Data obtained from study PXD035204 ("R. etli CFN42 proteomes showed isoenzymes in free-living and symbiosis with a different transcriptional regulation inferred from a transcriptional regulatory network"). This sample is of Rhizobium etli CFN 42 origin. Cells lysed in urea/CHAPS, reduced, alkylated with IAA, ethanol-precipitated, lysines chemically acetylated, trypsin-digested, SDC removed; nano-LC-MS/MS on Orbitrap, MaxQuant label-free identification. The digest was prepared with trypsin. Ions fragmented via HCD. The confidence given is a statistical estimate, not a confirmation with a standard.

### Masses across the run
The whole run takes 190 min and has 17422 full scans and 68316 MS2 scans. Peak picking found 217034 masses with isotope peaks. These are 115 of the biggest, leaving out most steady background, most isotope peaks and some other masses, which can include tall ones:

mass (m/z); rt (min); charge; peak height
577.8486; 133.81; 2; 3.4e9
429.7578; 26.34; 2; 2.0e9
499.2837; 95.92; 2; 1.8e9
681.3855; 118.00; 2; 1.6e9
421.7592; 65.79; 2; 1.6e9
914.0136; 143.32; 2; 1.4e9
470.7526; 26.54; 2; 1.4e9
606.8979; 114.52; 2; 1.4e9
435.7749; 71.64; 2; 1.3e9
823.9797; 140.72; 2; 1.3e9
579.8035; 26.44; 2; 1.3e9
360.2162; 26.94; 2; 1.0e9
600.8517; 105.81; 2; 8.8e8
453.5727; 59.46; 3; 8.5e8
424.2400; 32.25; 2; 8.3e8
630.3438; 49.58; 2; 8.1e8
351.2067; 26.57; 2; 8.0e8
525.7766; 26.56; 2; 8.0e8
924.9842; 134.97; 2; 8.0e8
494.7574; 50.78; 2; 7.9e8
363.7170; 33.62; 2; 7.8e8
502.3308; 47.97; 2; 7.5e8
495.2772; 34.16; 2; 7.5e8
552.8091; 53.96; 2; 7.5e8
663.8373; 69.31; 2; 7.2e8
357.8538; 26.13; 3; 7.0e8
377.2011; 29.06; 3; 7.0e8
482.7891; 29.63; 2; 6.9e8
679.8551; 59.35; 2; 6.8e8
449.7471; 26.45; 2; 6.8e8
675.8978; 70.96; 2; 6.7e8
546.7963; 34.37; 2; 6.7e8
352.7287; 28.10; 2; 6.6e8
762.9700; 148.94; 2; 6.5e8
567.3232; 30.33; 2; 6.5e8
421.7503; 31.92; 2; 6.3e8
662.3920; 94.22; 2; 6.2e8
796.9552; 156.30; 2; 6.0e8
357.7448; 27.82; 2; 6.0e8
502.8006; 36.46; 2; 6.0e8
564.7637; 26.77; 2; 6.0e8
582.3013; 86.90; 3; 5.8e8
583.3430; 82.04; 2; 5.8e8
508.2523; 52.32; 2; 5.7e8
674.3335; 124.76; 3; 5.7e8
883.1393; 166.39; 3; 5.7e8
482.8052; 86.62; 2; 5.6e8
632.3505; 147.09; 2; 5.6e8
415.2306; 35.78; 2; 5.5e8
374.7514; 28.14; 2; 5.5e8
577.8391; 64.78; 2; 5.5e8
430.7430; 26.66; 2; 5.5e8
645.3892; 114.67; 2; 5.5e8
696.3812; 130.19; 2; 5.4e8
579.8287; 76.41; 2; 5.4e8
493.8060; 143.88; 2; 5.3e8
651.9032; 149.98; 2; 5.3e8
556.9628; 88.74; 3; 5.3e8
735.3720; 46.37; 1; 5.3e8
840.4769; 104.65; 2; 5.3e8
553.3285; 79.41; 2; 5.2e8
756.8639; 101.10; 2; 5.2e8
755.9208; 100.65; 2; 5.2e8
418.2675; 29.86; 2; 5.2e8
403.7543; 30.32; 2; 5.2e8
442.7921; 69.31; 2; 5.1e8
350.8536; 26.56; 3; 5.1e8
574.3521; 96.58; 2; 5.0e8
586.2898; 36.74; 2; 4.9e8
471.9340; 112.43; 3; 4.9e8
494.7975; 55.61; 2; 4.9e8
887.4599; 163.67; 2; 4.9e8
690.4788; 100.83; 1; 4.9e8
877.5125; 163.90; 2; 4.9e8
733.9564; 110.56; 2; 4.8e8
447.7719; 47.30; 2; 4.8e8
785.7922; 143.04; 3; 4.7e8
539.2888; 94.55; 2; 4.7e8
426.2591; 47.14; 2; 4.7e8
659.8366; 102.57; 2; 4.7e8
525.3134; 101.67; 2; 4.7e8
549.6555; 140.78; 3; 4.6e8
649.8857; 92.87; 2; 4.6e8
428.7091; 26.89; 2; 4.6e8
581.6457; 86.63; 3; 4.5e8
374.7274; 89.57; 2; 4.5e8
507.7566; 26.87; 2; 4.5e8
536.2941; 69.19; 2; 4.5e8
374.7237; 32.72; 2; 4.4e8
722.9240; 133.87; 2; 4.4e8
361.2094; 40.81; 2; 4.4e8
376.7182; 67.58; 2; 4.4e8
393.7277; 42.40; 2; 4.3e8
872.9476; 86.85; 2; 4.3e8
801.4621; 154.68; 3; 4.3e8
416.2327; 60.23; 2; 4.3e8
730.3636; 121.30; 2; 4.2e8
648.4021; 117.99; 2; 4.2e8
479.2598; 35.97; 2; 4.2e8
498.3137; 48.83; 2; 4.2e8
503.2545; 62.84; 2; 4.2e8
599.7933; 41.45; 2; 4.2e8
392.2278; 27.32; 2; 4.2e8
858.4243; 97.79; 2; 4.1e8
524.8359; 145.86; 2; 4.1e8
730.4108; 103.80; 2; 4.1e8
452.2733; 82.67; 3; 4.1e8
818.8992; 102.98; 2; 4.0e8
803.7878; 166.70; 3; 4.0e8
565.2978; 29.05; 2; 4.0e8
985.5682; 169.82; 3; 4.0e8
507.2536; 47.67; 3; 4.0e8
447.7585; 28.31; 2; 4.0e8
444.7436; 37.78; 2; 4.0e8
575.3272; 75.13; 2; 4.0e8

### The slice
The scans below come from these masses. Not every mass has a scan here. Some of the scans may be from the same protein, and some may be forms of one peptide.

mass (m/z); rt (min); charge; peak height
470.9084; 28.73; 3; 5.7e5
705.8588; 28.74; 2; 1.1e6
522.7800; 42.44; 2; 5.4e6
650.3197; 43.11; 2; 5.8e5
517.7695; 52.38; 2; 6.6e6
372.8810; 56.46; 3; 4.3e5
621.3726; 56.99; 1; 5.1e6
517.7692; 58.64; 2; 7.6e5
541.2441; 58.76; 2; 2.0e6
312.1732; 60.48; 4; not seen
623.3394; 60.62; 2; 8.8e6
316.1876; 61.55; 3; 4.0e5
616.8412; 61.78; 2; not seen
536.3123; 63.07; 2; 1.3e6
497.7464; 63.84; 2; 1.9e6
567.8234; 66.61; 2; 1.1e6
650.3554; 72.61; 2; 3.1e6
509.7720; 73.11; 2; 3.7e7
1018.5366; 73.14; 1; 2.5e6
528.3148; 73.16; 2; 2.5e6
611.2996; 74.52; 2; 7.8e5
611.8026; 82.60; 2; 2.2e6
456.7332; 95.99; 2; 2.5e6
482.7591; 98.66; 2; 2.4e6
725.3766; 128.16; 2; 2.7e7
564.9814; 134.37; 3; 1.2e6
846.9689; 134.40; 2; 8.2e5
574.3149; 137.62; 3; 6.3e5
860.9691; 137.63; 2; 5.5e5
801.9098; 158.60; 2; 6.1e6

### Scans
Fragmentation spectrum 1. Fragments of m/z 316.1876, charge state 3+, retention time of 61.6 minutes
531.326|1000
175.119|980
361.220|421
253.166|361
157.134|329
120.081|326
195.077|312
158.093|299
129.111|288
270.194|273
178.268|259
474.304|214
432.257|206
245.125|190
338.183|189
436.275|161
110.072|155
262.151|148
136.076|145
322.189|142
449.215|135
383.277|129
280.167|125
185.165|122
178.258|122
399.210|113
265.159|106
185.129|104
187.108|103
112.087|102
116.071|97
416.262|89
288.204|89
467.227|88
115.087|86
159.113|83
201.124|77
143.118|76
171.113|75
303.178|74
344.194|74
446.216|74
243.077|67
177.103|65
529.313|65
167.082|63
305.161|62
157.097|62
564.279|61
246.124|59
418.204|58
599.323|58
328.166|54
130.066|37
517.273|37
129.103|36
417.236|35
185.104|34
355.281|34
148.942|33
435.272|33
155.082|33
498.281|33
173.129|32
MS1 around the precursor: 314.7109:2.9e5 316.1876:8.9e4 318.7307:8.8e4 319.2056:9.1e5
Assigned peaks: y1 = 175.119, b2-17 = 253.166, y1-17 = 158.093, b2 = 270.194, y2 = 338.183, Imm-Y = 136.076, y3-18 = 449.215, b3 = 383.277, Imm-R-17 = 112.087, y3 = 467.227, y4 = 564.279, y6^2+ = 417.236, a3 = 355.281
Peptide candidates: {"IRIPEYR": "very strong, 99%"}
From: Hypothetical conserved protein (RHE_CH02803, Q2K6G4)

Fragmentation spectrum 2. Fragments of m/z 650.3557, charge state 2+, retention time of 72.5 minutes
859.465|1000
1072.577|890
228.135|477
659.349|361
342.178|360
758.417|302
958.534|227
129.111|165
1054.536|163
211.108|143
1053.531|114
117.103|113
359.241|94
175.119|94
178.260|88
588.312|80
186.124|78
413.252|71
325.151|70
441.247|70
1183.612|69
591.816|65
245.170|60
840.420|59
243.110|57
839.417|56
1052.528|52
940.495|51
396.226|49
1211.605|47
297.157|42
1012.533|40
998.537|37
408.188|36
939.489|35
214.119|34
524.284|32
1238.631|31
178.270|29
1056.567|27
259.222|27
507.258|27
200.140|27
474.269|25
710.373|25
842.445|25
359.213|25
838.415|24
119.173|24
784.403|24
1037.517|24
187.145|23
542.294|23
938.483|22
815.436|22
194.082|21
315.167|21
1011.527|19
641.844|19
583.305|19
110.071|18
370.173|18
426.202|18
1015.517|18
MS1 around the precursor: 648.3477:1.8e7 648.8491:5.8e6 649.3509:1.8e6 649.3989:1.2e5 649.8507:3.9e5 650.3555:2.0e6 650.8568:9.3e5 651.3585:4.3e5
Assigned peaks: y8 = 859.465, y10 = 1072.577, b2 = 228.135, y6 = 659.349, b3 = 342.178, y7 = 758.417, y9 = 958.534, b2-17 = 211.108, y3 = 359.241, y1 = 175.119, y5 = 588.312, int NV-28 = 186.124, a4 = 413.252, b3-17 = 325.151, b4 = 441.247, y11-17 = 1183.612, y11-18^2+ = 591.816, int QN = 243.110, int NVT-18 = 297.157, int NV = 214.119, b5-18 = 524.284, a2 = 200.140, y4 = 474.269, y8-17 = 842.445, b5 = 542.294, int NVT = 315.167, p-17^2+ = 641.844
Peptide candidates: {"VQNVTVANDLAR": "very strong, 99%"}
From: Hypothetical conserved protein (RHE_CH02803, Q2K6G4)

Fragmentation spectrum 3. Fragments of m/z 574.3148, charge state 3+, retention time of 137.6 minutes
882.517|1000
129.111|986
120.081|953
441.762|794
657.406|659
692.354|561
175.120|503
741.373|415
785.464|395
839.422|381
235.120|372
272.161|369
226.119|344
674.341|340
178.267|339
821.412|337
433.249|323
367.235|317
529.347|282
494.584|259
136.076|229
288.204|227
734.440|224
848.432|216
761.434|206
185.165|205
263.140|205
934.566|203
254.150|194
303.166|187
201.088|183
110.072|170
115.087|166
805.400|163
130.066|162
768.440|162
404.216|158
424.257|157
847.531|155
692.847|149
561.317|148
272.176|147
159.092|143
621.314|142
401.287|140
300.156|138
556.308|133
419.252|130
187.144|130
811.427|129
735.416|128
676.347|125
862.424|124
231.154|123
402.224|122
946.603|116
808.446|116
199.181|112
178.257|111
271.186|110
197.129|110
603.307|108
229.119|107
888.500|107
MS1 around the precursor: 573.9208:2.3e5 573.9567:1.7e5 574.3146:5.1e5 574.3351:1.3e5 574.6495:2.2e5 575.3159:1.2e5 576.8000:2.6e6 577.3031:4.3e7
Assigned peaks: y7 = 882.517, Imm-F = 120.081, y7^2+ = 441.762, y5 = 657.406, b6 = 692.354, y1 = 175.120, y6 = 785.464, b7 = 839.422, b2 = 235.120, int SIA = 272.161, int PQ = 226.119, b6-18 = 674.341, b7-18 = 821.412, y7-17^2+ = 433.249, y4 = 529.347, y2 = 288.204, int SIA-18 = 254.150, Imm-H = 110.072, y6-17 = 768.440, Imm-W = 159.092, b5 = 621.314, y3 = 401.287, a7 = 811.427, b5-18 = 603.307
Peptide candidates: {"HPWSIAFPQQQLLR": "very strong, 99%"}
From: Probable transcriptional regulator protein, AraC family (RHE_CH03153, Q2K5G7)

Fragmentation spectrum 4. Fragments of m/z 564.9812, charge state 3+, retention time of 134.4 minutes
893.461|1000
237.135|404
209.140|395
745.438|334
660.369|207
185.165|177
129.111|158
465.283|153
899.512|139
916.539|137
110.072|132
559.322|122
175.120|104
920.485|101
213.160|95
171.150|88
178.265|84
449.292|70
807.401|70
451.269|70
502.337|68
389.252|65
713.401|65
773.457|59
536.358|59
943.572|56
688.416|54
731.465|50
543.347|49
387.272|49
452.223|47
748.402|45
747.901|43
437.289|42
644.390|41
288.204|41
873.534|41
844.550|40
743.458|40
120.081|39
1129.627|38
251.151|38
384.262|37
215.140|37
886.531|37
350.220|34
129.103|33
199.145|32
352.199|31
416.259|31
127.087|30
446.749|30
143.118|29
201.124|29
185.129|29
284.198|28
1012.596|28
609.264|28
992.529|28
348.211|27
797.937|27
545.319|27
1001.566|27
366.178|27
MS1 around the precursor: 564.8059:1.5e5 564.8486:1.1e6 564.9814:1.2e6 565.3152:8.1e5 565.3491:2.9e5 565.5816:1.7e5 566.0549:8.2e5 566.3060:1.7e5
Assigned peaks: y6 = 660.369, Imm-H = 110.072, y5 = 559.322, y1 = 175.120, b8 = 920.485, a2 = 171.150, b7 = 807.401, y7 = 773.457, y3 = 387.272, y13^2+ isotope = 748.402, y13^2+ = 747.901, y2 = 288.204, y10 = 1129.627, y8 = 886.531, b2 = 199.145, y9 = 1001.566
Peptide candidates: {"VVDLHQDLLTGDVLR": "very strong, 99%"}
From: Exported protein, TonB-dependent receptor protein (RHE_CH02695, Q2K6S0)

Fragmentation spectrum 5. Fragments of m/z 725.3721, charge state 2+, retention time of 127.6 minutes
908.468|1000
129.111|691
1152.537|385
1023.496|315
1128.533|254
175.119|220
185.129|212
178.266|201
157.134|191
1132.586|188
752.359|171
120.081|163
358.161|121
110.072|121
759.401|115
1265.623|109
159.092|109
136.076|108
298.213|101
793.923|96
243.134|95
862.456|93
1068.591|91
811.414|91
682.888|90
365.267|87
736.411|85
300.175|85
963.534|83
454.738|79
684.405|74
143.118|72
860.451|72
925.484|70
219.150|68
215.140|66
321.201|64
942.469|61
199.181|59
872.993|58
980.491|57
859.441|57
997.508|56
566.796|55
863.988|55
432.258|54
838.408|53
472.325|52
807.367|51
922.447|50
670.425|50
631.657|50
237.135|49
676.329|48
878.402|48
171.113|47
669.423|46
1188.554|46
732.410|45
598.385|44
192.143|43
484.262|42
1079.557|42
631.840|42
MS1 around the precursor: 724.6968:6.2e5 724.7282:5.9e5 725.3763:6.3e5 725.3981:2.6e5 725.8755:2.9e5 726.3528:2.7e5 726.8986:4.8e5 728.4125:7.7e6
Assigned peaks: y8 = 908.468, y10 = 1152.537, y9 = 1023.496, y1 = 175.119, b2 = 185.129, a2 = 157.134, int IED = 358.161, y11 = 1265.623, Imm-Y = 136.076, b3 = 298.213, y7 = 811.414, y8^2+ = 454.738
Peptide candidates: {"ALIEDPSGMYVVR": "strong, 85%"}
From: Hypothetical conserved membrane protein (RHE_CH00657, Q2KCG3)

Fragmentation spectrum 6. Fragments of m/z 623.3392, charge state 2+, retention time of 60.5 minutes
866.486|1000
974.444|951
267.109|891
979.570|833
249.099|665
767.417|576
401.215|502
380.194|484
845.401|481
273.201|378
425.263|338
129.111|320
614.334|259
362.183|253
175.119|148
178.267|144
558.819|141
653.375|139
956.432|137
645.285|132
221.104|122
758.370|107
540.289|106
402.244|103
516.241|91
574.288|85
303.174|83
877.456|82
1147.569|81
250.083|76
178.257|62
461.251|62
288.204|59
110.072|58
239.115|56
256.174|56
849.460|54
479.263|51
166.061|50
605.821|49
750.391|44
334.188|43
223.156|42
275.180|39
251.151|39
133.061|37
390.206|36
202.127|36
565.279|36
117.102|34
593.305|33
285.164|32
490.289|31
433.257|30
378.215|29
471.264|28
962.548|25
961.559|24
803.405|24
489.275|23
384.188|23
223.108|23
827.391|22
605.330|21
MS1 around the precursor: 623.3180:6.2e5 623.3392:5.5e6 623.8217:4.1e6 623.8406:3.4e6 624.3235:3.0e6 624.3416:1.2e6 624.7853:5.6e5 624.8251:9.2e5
Assigned peaks: y7 = 866.486, b2 = 267.109, y8 = 979.570, b2-18 = 249.099, y6 = 767.417, b3 = 380.194, y3 = 425.263, p-18^2+ = 614.334, b3-18 = 362.183, y1 = 175.119, y9^2+ = 558.819, y5 = 653.375, y4 = 540.289, b4-18 = 461.251, y2 = 288.204, Imm-H = 110.072, a2 = 239.115, y7-17 = 849.460, b4 = 479.263, y6-17 = 750.391, int HI-28 = 223.156, int HI = 251.151, b5 = 593.305, y8^2+ = 490.289, y8-17 = 962.548, y8-18 = 961.559, b7-18 = 803.405
Peptide candidates: {"EHIVNLDHLR": "very strong, 99%"}
From: Protein translocase subunit SecA (secA, Q2K3R7)

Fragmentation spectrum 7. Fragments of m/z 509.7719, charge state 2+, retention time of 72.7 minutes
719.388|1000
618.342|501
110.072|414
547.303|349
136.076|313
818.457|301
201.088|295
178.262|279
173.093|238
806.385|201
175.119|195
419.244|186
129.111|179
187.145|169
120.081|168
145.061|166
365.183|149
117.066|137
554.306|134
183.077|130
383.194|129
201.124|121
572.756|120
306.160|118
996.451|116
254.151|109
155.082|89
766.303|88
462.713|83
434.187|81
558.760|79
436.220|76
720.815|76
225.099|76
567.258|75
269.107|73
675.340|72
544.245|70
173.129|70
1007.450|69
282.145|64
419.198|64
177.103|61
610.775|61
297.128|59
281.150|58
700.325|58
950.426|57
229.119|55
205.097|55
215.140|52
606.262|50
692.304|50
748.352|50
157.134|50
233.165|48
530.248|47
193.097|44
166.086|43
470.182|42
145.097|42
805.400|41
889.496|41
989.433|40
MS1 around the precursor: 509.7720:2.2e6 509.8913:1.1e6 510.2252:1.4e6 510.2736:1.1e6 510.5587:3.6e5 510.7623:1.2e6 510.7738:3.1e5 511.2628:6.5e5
Assigned peaks: y6 = 719.388, y5 = 618.342, y4 = 547.303, y7 = 818.457, b2 = 201.088, a2 = 173.093, y1 = 175.119, y3 = 419.244, b2-18 = 183.077, b4-18 = 383.194, int VT = 201.124, y2 = 306.160, int VT-28 = 173.129, b3-18 = 282.145, y8 = 889.496
Peptide candidates: {"EAVTAQLMR": "very strong, 99%"}
From: Protein translocase subunit SecA (secA, Q2K3R7)

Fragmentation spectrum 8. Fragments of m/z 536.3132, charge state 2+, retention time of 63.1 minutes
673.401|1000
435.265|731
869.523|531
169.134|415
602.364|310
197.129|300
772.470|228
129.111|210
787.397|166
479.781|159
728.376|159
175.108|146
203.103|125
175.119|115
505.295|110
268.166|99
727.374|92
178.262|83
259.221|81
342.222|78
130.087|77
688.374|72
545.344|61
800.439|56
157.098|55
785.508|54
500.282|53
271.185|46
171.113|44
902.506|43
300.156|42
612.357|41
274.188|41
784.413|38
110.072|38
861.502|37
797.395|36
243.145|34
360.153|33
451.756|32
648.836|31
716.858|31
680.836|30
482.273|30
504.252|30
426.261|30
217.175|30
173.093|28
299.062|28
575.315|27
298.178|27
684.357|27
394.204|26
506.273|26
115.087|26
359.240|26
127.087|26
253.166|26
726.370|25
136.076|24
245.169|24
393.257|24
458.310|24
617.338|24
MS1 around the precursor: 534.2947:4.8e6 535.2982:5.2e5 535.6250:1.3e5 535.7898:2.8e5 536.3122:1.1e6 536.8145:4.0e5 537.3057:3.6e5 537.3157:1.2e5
Assigned peaks: y7 = 673.401, y9^2+ = 435.265, y9 = 869.523, int PV-28 = 169.134, y6 = 602.364, int PV = 197.129, y8 = 772.470, a2 = 175.108, b2 = 203.103, y1 = 175.119, int PVA = 268.166, y5 = 545.344, int VA = 171.113, b3 = 300.156, y9-18^2+ = 426.261, int TPV = 298.178, y3 = 359.240, y4 = 458.310
Peptide candidates: {"TTPVAGSVIAR": "very strong, 99%"}
From: Exported protein, TonB-dependent receptor protein (RHE_CH02695, Q2K6S0)

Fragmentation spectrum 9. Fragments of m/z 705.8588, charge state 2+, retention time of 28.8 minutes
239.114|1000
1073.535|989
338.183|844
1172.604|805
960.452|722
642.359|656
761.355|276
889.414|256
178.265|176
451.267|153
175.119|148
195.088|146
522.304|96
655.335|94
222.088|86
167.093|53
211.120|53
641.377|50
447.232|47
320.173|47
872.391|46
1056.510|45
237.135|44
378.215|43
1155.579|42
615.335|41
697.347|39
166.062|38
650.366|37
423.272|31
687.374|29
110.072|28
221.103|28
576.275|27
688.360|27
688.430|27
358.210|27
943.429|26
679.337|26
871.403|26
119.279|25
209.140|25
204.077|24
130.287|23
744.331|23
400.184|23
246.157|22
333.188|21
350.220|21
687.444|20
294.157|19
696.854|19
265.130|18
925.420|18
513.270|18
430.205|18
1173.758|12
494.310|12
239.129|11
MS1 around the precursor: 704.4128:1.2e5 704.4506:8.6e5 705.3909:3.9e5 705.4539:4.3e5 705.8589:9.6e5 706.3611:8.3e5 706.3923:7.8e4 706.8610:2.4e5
Assigned peaks: b2 = 239.114, y10 = 1073.535, b3 = 338.183, y11 = 1172.604, y9 = 960.452, y7 = 761.355, y8 = 889.414, b4 = 451.267, y1 = 175.119, b5 = 522.304, y12^2+ = 655.335, a2 = 211.120, y4 = 447.232, b3-18 = 320.173, y8-17 = 872.391, y10-17 = 1056.510, int HV = 237.135, y11-17 = 1155.579, p-17^2+ = 697.347, b6 = 650.366, a4 = 423.272, Imm-H = 110.072, b2-18 = 221.103, y5 = 576.275, y9-17 = 943.429, y8-18 = 871.403, int HV-28 = 209.140, y7-17 = 744.331, y2 = 246.157, y3 = 333.188, int HVI = 350.220, p-18^2+ = 696.854, y4-17 = 430.205, a5 = 494.310
Peptide candidates: {"THVIAQGQENSAR": "very strong, 99%"}
From: Plasmid partitioning protein RepBf1 (repBf1, Q2JY76)

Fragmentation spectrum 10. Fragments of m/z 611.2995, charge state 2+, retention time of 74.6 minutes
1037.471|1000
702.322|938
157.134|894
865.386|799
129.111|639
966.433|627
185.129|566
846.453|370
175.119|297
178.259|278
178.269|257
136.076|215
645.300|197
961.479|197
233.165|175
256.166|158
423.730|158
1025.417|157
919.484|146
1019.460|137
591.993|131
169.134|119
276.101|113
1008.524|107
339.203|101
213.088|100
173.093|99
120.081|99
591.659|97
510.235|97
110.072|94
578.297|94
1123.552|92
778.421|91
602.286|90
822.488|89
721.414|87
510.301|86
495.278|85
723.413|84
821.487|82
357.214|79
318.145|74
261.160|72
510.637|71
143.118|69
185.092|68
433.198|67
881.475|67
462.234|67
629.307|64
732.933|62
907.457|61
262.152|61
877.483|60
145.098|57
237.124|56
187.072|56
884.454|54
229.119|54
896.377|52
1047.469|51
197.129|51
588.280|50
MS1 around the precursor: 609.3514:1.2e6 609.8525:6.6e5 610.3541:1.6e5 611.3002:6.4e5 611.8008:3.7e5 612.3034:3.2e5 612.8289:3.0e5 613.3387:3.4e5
Assigned peaks: y9 = 1037.471, y6 = 702.322, a2 = 157.134, y7 = 865.386, y8 = 966.433, b2 = 185.129, y1 = 175.119, Imm-Y = 136.076, y5 = 645.300, b3 = 256.166, y9-18 = 1019.460, b4-18 = 339.203, int AT = 173.093, y9-18^2+ = 510.235, b4 = 357.214, y7^2+ = 433.198, y2 = 262.152, int AT-28 = 145.098, y4 = 588.280
Peptide candidates: {"AIATYGGYYSR": "very strong, 99%"}
From: Exported protein, TonB-dependent receptor protein (RHE_CH02695, Q2K6S0)

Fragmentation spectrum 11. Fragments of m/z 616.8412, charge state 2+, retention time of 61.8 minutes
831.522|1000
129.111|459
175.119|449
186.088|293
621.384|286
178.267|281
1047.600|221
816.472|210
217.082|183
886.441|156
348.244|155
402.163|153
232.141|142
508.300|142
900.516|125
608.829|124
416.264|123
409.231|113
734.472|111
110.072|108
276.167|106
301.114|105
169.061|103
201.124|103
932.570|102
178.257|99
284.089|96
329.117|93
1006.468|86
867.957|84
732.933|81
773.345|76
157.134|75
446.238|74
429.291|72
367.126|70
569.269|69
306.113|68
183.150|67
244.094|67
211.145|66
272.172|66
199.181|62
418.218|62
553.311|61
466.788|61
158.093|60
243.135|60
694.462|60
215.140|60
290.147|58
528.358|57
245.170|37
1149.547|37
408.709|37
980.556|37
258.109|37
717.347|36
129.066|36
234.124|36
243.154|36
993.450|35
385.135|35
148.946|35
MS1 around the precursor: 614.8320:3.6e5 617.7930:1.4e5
Assigned peaks: y7 = 831.522, b2 = 186.088, y5 = 621.384, y9 = 1047.600, int DT = 217.082, b4 = 402.163, y4 = 508.300, y7^2+ = 416.264, y3 = 409.231, y6 = 734.472, Imm-H = 110.072, b3 = 301.114, b2-17 = 169.061, y8 = 932.570, b3-17 = 284.089, int PI-28 = 183.150, int QD = 244.094, int PI = 211.145, y8^2+ = 466.788, a2 = 158.093, b9 = 980.556, b4-17 = 385.135
Peptide candidates: {"GQDTPILVRPH": "very strong, 99%"}
From: Plasmid partitioning protein RepBf1 (repBf1, Q2JY76)

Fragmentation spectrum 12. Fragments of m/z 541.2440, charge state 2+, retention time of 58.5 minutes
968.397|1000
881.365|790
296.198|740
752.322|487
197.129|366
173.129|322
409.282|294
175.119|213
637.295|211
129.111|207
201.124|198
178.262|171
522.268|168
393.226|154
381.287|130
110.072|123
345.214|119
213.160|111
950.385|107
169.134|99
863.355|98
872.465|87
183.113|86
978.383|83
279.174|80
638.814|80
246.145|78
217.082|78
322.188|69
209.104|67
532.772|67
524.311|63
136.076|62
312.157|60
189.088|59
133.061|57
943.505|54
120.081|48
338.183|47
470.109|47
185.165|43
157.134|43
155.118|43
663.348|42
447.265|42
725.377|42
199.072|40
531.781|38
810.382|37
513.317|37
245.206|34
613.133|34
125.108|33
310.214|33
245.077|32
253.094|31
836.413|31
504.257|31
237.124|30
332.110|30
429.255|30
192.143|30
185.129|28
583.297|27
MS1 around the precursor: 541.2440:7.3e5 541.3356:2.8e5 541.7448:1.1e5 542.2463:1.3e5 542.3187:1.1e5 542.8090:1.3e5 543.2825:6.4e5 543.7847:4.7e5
Assigned peaks: y8 = 968.397, y7 = 881.365, y6 = 752.322, a2 = 173.129, y1 = 175.119, y5 = 637.295, b2 = 201.124, y4 = 522.268, y3 = 393.226, y8-18 = 950.385, y7-18 = 863.355, b2-18 = 183.113, int SE = 217.082, y2 = 322.188, b3-18 = 312.157, int SE-28 = 189.088, Imm-F = 120.081, int SE-18 = 199.072, int ED = 245.077, y4-18 = 504.257, int SED = 332.110
Peptide candidates: {"LSEDDEAFR": "very strong, 99%"}
From: Plasmid partitioning protein RepBf1 (repBf1, Q2JY76)

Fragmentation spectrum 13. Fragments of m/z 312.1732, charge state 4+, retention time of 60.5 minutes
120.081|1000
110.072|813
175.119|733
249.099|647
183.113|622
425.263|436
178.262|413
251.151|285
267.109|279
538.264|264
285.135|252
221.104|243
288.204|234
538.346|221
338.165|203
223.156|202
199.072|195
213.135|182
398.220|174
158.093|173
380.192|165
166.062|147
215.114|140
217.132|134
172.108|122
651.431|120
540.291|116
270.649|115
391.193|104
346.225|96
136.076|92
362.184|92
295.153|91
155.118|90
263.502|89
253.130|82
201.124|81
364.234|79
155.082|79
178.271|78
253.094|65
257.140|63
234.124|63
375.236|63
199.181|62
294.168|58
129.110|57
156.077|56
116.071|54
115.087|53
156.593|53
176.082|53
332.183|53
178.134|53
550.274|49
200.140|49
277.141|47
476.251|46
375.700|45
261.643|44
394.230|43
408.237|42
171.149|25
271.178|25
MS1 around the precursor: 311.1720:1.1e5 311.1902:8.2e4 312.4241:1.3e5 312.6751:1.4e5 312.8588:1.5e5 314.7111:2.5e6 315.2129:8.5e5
The same neutral mass as scan 6, at another charge and at about the same time. Recurring here: that scan's b2, b3, y1, y2, y3 and y4.
Assigned peaks: Imm-H = 110.072, y1 = 175.119, b2-18 = 249.099, y3 = 425.263, b2 = 267.109, y2 = 288.204, y3^2+ = 213.135, y1-17 = 158.093, b3 = 380.192, y4 = 540.291, y4^2+ = 270.649, b3-18 = 362.184, y6-17^2+ = 375.700, y4-18^2+ = 261.643, y3-17 = 408.237, y2-17 = 271.178
Peptide candidates: {"EHIVNLDHLR": "very strong, 99%"}
From: Protein translocase subunit SecA (secA, Q2K3R7)

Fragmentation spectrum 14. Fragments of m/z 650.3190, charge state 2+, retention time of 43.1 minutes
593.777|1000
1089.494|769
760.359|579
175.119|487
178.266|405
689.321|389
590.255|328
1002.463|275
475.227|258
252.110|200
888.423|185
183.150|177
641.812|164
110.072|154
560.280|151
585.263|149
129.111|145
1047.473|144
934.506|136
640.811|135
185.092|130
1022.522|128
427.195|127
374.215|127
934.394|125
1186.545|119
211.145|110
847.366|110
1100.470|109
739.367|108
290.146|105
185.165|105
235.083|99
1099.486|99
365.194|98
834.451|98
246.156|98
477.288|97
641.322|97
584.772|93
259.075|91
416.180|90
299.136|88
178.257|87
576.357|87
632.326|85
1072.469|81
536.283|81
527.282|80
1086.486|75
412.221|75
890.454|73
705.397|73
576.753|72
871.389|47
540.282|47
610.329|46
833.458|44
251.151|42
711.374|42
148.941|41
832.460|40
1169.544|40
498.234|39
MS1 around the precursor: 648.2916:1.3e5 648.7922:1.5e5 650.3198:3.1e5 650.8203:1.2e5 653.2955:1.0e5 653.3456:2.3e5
Assigned peaks: y11^2+ = 593.777, y10 = 1089.494, y7 = 760.359, y1 = 175.119, y6 = 689.321, y5 = 590.255, y9 = 1002.463, y4 = 475.227, y8 = 888.423, a2 = 183.150, p-17^2+ = 641.812, y11-17^2+ = 585.263, int PS = 185.092, int PSNQ = 427.195, y11 = 1186.545, b2 = 211.145, y2 = 290.146, y11-18^2+ = 584.772, int PSN = 299.136, y10-17 = 1072.469, b4 = 412.221, y8-17 = 871.389, b5 = 540.282, int PSNQA = 498.234
Peptide candidates: {"LPSNQAVDNADR": "very strong, 99%"}
From: Exported protein, TonB-dependent receptor protein (RHE_CH02695, Q2K6S0)

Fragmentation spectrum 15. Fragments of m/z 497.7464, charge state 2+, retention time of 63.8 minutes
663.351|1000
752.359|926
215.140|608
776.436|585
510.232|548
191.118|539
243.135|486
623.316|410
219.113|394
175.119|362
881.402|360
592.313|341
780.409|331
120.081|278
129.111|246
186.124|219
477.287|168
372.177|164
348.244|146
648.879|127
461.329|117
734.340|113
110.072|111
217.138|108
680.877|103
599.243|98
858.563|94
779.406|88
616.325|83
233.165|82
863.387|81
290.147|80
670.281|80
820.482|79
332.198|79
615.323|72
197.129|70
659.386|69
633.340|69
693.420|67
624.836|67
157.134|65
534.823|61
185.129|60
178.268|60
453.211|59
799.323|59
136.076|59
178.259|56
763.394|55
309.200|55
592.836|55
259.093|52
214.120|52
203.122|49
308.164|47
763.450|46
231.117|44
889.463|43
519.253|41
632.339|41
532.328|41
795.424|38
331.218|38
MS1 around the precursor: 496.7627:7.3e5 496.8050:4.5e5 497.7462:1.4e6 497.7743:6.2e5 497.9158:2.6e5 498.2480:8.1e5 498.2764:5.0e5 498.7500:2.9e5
Assigned peaks: y6 = 752.359, a2 = 215.140, y4 = 510.232, b2 = 243.135, y5 = 623.316, y1 = 175.119, y7 = 881.402, b3 = 372.177, y7-18 = 863.387, y2 = 290.147, y3 = 453.211, Imm-Y = 136.076
Peptide candidates: {"LEELGYDR": "very strong, 99%"}
From: Plasmid partitioning protein RepBf1 (repBf1, Q2JY76)

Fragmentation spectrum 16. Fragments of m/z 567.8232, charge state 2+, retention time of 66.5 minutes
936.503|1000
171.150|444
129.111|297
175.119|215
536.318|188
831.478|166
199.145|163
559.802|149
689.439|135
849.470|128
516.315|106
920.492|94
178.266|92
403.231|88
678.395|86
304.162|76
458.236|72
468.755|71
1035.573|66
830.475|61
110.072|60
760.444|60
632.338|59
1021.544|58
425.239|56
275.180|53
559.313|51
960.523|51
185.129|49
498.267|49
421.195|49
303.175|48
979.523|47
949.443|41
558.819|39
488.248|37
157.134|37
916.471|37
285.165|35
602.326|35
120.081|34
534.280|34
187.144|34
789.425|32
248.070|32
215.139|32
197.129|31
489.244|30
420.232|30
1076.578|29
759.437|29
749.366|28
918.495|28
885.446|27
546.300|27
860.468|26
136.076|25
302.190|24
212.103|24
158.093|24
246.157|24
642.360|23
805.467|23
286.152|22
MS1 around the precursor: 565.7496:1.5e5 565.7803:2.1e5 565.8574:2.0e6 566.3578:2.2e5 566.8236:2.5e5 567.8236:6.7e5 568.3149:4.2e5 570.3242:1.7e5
Assigned peaks: no assignments
Peptide candidates: none found

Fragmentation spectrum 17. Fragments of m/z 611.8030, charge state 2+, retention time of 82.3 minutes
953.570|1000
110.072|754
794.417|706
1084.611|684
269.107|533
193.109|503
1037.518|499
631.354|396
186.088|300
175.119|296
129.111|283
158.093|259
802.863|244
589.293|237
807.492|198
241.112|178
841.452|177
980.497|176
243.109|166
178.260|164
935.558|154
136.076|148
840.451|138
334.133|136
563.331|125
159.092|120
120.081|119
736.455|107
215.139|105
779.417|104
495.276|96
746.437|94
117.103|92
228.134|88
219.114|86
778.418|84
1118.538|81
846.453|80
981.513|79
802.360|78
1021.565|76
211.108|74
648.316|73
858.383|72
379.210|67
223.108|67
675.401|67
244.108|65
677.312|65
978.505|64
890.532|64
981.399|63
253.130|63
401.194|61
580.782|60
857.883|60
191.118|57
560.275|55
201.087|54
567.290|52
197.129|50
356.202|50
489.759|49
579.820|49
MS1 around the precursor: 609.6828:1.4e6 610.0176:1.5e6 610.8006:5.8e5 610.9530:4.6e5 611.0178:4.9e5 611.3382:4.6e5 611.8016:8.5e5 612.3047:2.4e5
Assigned peaks: y7 = 794.417, y9 = 1037.518, y6 = 631.354, b2 = 186.088, y1 = 175.119, a2 = 158.093, y8 = 980.497, b3 = 243.109, Imm-Y = 136.076, Imm-W = 159.092
Peptide candidates: {"NAGWYGNTALR": "very strong, 99%"}
From: Hypothetical conserved protein (RHE_CH02803, Q2K6G4)

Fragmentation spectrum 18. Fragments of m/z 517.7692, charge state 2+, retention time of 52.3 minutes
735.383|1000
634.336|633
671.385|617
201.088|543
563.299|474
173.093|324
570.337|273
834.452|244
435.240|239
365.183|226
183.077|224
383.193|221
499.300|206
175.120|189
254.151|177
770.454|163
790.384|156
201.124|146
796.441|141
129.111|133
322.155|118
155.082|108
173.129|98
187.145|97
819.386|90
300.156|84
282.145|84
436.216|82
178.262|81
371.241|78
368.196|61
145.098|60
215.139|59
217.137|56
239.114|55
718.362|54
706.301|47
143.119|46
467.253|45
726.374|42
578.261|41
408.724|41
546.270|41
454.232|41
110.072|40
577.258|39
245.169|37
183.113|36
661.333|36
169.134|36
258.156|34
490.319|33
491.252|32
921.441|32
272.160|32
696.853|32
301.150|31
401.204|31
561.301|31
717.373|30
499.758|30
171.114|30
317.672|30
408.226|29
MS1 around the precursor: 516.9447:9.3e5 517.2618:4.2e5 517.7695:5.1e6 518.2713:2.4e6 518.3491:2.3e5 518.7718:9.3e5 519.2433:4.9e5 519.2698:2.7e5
Against scan 7, the neutral mass is about 15.99 Da heavier. The peaks in common include that scan's b2 and y1. Shifted by that mass: scan 7's y2 to 322.155, y3 to 435.240, y4 to 563.299, y5 to 634.336, y6 to 735.383.
Assigned peaks: y6 = 735.383, y5 = 634.336, y6-64 = 671.385, b2 = 201.088, y4 = 563.299, a2 = 173.093, y5-64 = 570.337, y7 = 834.452, y3 = 435.240, b2-18 = 183.077, b4-18 = 383.193, y4-64 = 499.300, y1 = 175.120, y7-64 = 770.454, int VT = 201.124, y2 = 322.155, int VT-28 = 173.129, b3 = 300.156, b3-18 = 282.145, y3-64 = 371.241, y6^2+ = 368.196, y6-17 = 718.362, int AV-28 = 143.119, y7-18^2+ = 408.724, y4-17 = 546.270, b5-18 = 454.232, int VT-18 = 183.113, y2-64 = 258.156, a3 = 272.160, int TAQ = 301.150, b4 = 401.204, y6-18 = 717.373, int AV = 171.114, y5^2+ = 317.672
Peptide candidates: {"EAVTAQLM[+15.9949]R": "very strong, 99%"}
From: Protein translocase subunit SecA (secA, Q2K3R7)

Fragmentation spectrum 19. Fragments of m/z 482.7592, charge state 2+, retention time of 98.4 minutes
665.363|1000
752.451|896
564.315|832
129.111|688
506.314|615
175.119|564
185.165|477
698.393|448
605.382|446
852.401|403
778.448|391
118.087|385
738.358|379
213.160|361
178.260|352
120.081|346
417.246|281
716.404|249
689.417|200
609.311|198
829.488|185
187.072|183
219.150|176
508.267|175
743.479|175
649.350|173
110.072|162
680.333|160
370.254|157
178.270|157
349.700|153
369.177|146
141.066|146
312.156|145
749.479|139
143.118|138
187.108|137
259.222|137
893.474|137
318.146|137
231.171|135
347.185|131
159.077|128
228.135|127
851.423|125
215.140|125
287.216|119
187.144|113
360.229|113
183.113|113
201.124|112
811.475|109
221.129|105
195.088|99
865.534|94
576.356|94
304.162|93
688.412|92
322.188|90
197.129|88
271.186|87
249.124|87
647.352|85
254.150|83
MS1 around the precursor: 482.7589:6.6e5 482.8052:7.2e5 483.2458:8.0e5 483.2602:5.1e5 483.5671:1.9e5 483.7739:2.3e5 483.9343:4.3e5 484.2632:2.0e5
Assigned peaks: y5 = 665.363, y4 = 564.315, y1 = 175.119, y6 = 778.448, Imm-F = 120.081, y3 = 417.246, b2 = 187.072, y7 = 893.474, a2 = 159.077, y2 = 304.162, y5-18 = 647.352
Peptide candidates: {"ADLTFIER": "very strong, 99%"}
From: Plasmid partitioning protein RepBf1 (repBf1, Q2JY76)

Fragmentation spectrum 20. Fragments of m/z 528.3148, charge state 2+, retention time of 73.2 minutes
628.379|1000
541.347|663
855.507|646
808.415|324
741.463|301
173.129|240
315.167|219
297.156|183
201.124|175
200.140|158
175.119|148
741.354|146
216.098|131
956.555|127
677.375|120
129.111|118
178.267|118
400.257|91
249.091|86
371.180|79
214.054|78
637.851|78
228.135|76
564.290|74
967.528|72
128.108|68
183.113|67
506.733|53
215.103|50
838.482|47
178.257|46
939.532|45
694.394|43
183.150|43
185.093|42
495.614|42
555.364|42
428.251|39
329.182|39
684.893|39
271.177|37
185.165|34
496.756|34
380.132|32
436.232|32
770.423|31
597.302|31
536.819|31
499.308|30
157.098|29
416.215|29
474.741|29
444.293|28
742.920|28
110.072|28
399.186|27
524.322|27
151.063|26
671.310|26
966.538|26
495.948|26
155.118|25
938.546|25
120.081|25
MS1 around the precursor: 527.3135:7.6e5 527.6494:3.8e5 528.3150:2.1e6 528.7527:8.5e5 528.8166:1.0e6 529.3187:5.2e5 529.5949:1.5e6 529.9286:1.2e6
Assigned peaks: y6 = 628.379, y5 = 541.347, y8 = 855.507, y7 = 741.463, a2 = 173.129, b3 = 315.167, b3-18 = 297.156, b2 = 201.124, int NI-28 = 200.140, y1 = 175.119, int TN = 216.098, y9 = 956.555, a4 = 400.257, int NI = 228.135, b2-18 = 183.113, y8-17 = 838.482, y9-17 = 939.532, int SP = 185.093, b4 = 428.251, int TNI = 329.182, y5^2+ = 271.177, int SP-28 = 157.098, int TNIS = 416.215, y4 = 444.293, y5-17 = 524.322, y9-18 = 938.546
Peptide candidates: {"VTNISPGIVR": "very strong, 99%"}
From: Probable transcriptional regulator protein, AraC family (RHE_CH03153, Q2K5G7)
Another precursor seems to contribute: TM[+15.9949]MLQNFR/2 at m/z 528.75, with b2 = 249.091, b3 = 380.132, y3 = 436.232, y4 = 564.290, y5 = 677.375, y6 = 808.415

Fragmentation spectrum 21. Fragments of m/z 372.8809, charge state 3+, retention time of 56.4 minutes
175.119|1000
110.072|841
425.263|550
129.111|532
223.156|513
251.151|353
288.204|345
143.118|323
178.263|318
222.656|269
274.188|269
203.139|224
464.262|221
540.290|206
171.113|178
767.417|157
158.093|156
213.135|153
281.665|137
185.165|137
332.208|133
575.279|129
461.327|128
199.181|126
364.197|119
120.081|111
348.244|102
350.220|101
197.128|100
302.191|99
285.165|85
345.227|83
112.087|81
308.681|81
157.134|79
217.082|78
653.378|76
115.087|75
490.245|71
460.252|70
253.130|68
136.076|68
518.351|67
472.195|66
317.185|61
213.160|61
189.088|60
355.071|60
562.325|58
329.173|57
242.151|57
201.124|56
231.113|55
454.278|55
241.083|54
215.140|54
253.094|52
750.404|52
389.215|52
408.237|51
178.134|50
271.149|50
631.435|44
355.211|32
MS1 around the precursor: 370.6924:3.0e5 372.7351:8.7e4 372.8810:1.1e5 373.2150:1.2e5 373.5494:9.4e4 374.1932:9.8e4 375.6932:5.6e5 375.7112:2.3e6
Relative to scan 13, the neutral mass is about 129.04 Da lighter. Recurring here: scan 13's y1, y2, y3, y3^2+ and y4. Shifted by that mass: scan 13's b3 to 251.151 (b2 here).
Assigned peaks: y1 = 175.119, Imm-H = 110.072, y3 = 425.263, a2 = 223.156, b2 = 251.151, y2 = 288.204, b4 = 464.262, y4 = 540.290, y6 = 767.417, y1-17 = 158.093, y3^2+ = 213.135, int IV-28 = 185.165, b3-18 = 332.208, b3 = 350.220, Imm-R-17 = 112.087, y5 = 653.378, int IV = 213.160, int DH = 253.094, y3-17 = 408.237
Peptide candidates: {"HIVNLDHLR": "very strong, 99%"}
From: Protein translocase subunit SecA (secA, Q2K3R7)

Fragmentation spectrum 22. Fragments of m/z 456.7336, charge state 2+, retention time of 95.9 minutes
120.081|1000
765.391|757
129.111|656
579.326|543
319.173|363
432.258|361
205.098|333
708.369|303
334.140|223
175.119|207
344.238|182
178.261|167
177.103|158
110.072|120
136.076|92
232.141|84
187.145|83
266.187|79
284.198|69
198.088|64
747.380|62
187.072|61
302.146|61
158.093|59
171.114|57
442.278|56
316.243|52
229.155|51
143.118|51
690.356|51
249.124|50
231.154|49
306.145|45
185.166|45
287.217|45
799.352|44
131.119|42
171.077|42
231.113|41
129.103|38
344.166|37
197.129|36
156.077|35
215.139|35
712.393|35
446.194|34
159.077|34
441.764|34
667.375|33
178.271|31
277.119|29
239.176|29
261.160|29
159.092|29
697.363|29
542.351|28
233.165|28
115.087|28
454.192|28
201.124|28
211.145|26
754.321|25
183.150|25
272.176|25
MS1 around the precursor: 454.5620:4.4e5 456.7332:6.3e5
Assigned peaks: Imm-F = 120.081, y7 = 765.391, y5 = 579.326, y3 = 319.173, y4 = 432.258, b2 = 205.098, y6 = 708.369, b3 = 334.140, y1 = 175.119, a2 = 177.103, y2 = 232.141, y7-18 = 747.380, int GE = 187.072, y3-17 = 302.146, y1-17 = 158.093, y6-18 = 690.356, int EF-28 = 249.124, a3 = 306.145, int GE-28 = 159.077, int EF = 277.119, int FL = 261.160, int FL-28 = 233.165, int LS = 201.124
Peptide candidates: {"FGEFLSGR": "very strong, 99%"}
From: Plasmid partitioning protein RepBf1 (repBf1, Q2JY76)

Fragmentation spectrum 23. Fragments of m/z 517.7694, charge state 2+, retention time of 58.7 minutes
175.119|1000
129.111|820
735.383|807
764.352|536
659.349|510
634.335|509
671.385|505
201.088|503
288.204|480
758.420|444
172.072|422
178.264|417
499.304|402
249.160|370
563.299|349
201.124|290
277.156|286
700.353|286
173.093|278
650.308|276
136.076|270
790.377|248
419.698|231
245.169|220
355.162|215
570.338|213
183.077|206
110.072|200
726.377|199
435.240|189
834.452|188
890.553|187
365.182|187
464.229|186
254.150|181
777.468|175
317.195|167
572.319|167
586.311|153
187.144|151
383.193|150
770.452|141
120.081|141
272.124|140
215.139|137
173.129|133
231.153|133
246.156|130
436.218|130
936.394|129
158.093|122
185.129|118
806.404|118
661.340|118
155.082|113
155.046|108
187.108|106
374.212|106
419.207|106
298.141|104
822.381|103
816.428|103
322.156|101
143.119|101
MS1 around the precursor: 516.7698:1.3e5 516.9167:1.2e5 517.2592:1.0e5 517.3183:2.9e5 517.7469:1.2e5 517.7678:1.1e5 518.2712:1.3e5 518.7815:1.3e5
Same precursor as scan 18, but 6 min later. The peaks in common include scan 18's b2, y1, y2, y3, y4, y5, y6 and y7.
Assigned peaks: y1 = 175.119, y6 = 735.383, y5 = 634.335, y6-64 = 671.385, b2 = 201.088, y4 = 563.299, a2 = 173.093, y5-64 = 570.338, b2-18 = 183.077, y3 = 435.240, y7 = 834.452, b4-18 = 383.193, y7-64 = 770.452, y1-17 = 158.093, y2 = 322.156
Peptide candidates: {"EAVTAQLM[+15.9949]R": "very strong, 99%"}
From: Protein translocase subunit SecA (secA, Q2K3R7)
Another precursor seems to contribute: GNVNWM[+15.9949]AAR/2 at m/z 517.75, with b2 = 172.072, y2 = 246.156, y3 = 317.195, y4 = 464.229, y5 = 650.308, y6 = 764.352

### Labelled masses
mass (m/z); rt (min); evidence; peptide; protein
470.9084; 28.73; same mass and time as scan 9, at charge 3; THVIAQGQENSAR; repBf1
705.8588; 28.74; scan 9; THVIAQGQENSAR; repBf1
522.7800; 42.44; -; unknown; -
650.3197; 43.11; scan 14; LPSNQAVDNADR; Exported protein, TonB-dependent receptor protein (Q2K6S0)
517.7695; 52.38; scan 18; EAVTAQLM[+15.9949]R; secA
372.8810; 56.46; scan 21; HIVNLDHLR; secA
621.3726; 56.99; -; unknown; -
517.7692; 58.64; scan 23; EAVTAQLM[+15.9949]R; secA
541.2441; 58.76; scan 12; LSEDDEAFR; repBf1
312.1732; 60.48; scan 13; EHIVNLDHLR; secA
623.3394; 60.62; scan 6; EHIVNLDHLR; secA
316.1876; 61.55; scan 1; IRIPEYR; Hypothetical conserved protein (Q2K6G4)
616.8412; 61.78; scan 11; GQDTPILVRPH; repBf1
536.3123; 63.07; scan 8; TTPVAGSVIAR; Exported protein, TonB-dependent receptor protein (Q2K6S0)
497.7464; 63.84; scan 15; LEELGYDR; repBf1
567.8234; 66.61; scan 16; unknown; -
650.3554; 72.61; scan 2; VQNVTVANDLAR; Hypothetical conserved protein (Q2K6G4)
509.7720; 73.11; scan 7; EAVTAQLMR; secA
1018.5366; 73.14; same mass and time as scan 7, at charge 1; EAVTAQLMR; secA
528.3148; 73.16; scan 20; VTNISPGIVR; Probable transcriptional regulator protein, AraC family (Q2K5G7)
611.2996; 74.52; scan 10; AIATYGGYYSR; Exported protein, TonB-dependent receptor protein (Q2K6S0)
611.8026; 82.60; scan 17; NAGWYGNTALR; Hypothetical conserved protein (Q2K6G4)
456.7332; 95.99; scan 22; FGEFLSGR; repBf1
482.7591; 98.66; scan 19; ADLTFIER; repBf1
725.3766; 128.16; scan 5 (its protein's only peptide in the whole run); ALIEDPSGMYVVR; Hypothetical conserved membrane protein (Q2KCG3) (rests on one peptide)
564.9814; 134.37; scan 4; VVDLHQDLLTGDVLR; Exported protein, TonB-dependent receptor protein (Q2K6S0)
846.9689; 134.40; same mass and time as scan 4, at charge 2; VVDLHQDLLTGDVLR; Exported protein, TonB-dependent receptor protein (Q2K6S0)
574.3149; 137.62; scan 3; HPWSIAFPQQQLLR; Probable transcriptional regulator protein, AraC family (Q2K5G7)
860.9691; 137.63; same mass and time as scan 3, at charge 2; HPWSIAFPQQQLLR; Probable transcriptional regulator protein, AraC family (Q2K5G7)
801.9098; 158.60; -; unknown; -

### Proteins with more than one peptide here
- Scans 1, 2 and 17: 3 peptides of Hypothetical conserved protein (RHE_CH02803, Q2K6G4). These scans cover residues 273-279, 620-630 and 1046-1057 of its 1236 residues.
- Scans 3 and 20: 2 peptides of Probable transcriptional regulator protein, AraC family (RHE_CH03153, Q2K5G7). These scans cover residues 40-53 and 307-316 of its 329 residues.
- Scans 4, 8, 10 and 14: 4 peptides of Exported protein, TonB-dependent receptor protein (RHE_CH02695, Q2K6S0). These scans cover residues 34-44, 60-74, 316-326 and 567-578 of its 1239 residues.
- Scans 6, 7, 13, 18, 21 and 23: 3 peptides of Protein translocase subunit SecA (secA, Q2K3R7). These scans cover residues 772-781 and 815-823 of its 904 residues.
- Scans 9, 11, 12, 15, 19 and 22: 6 peptides of Plasmid partitioning protein RepBf1 (repBf1, Q2JY76). These scans cover residues 69-77, 87-97, 134-154, 161-168 and 300-307 of its 324 residues.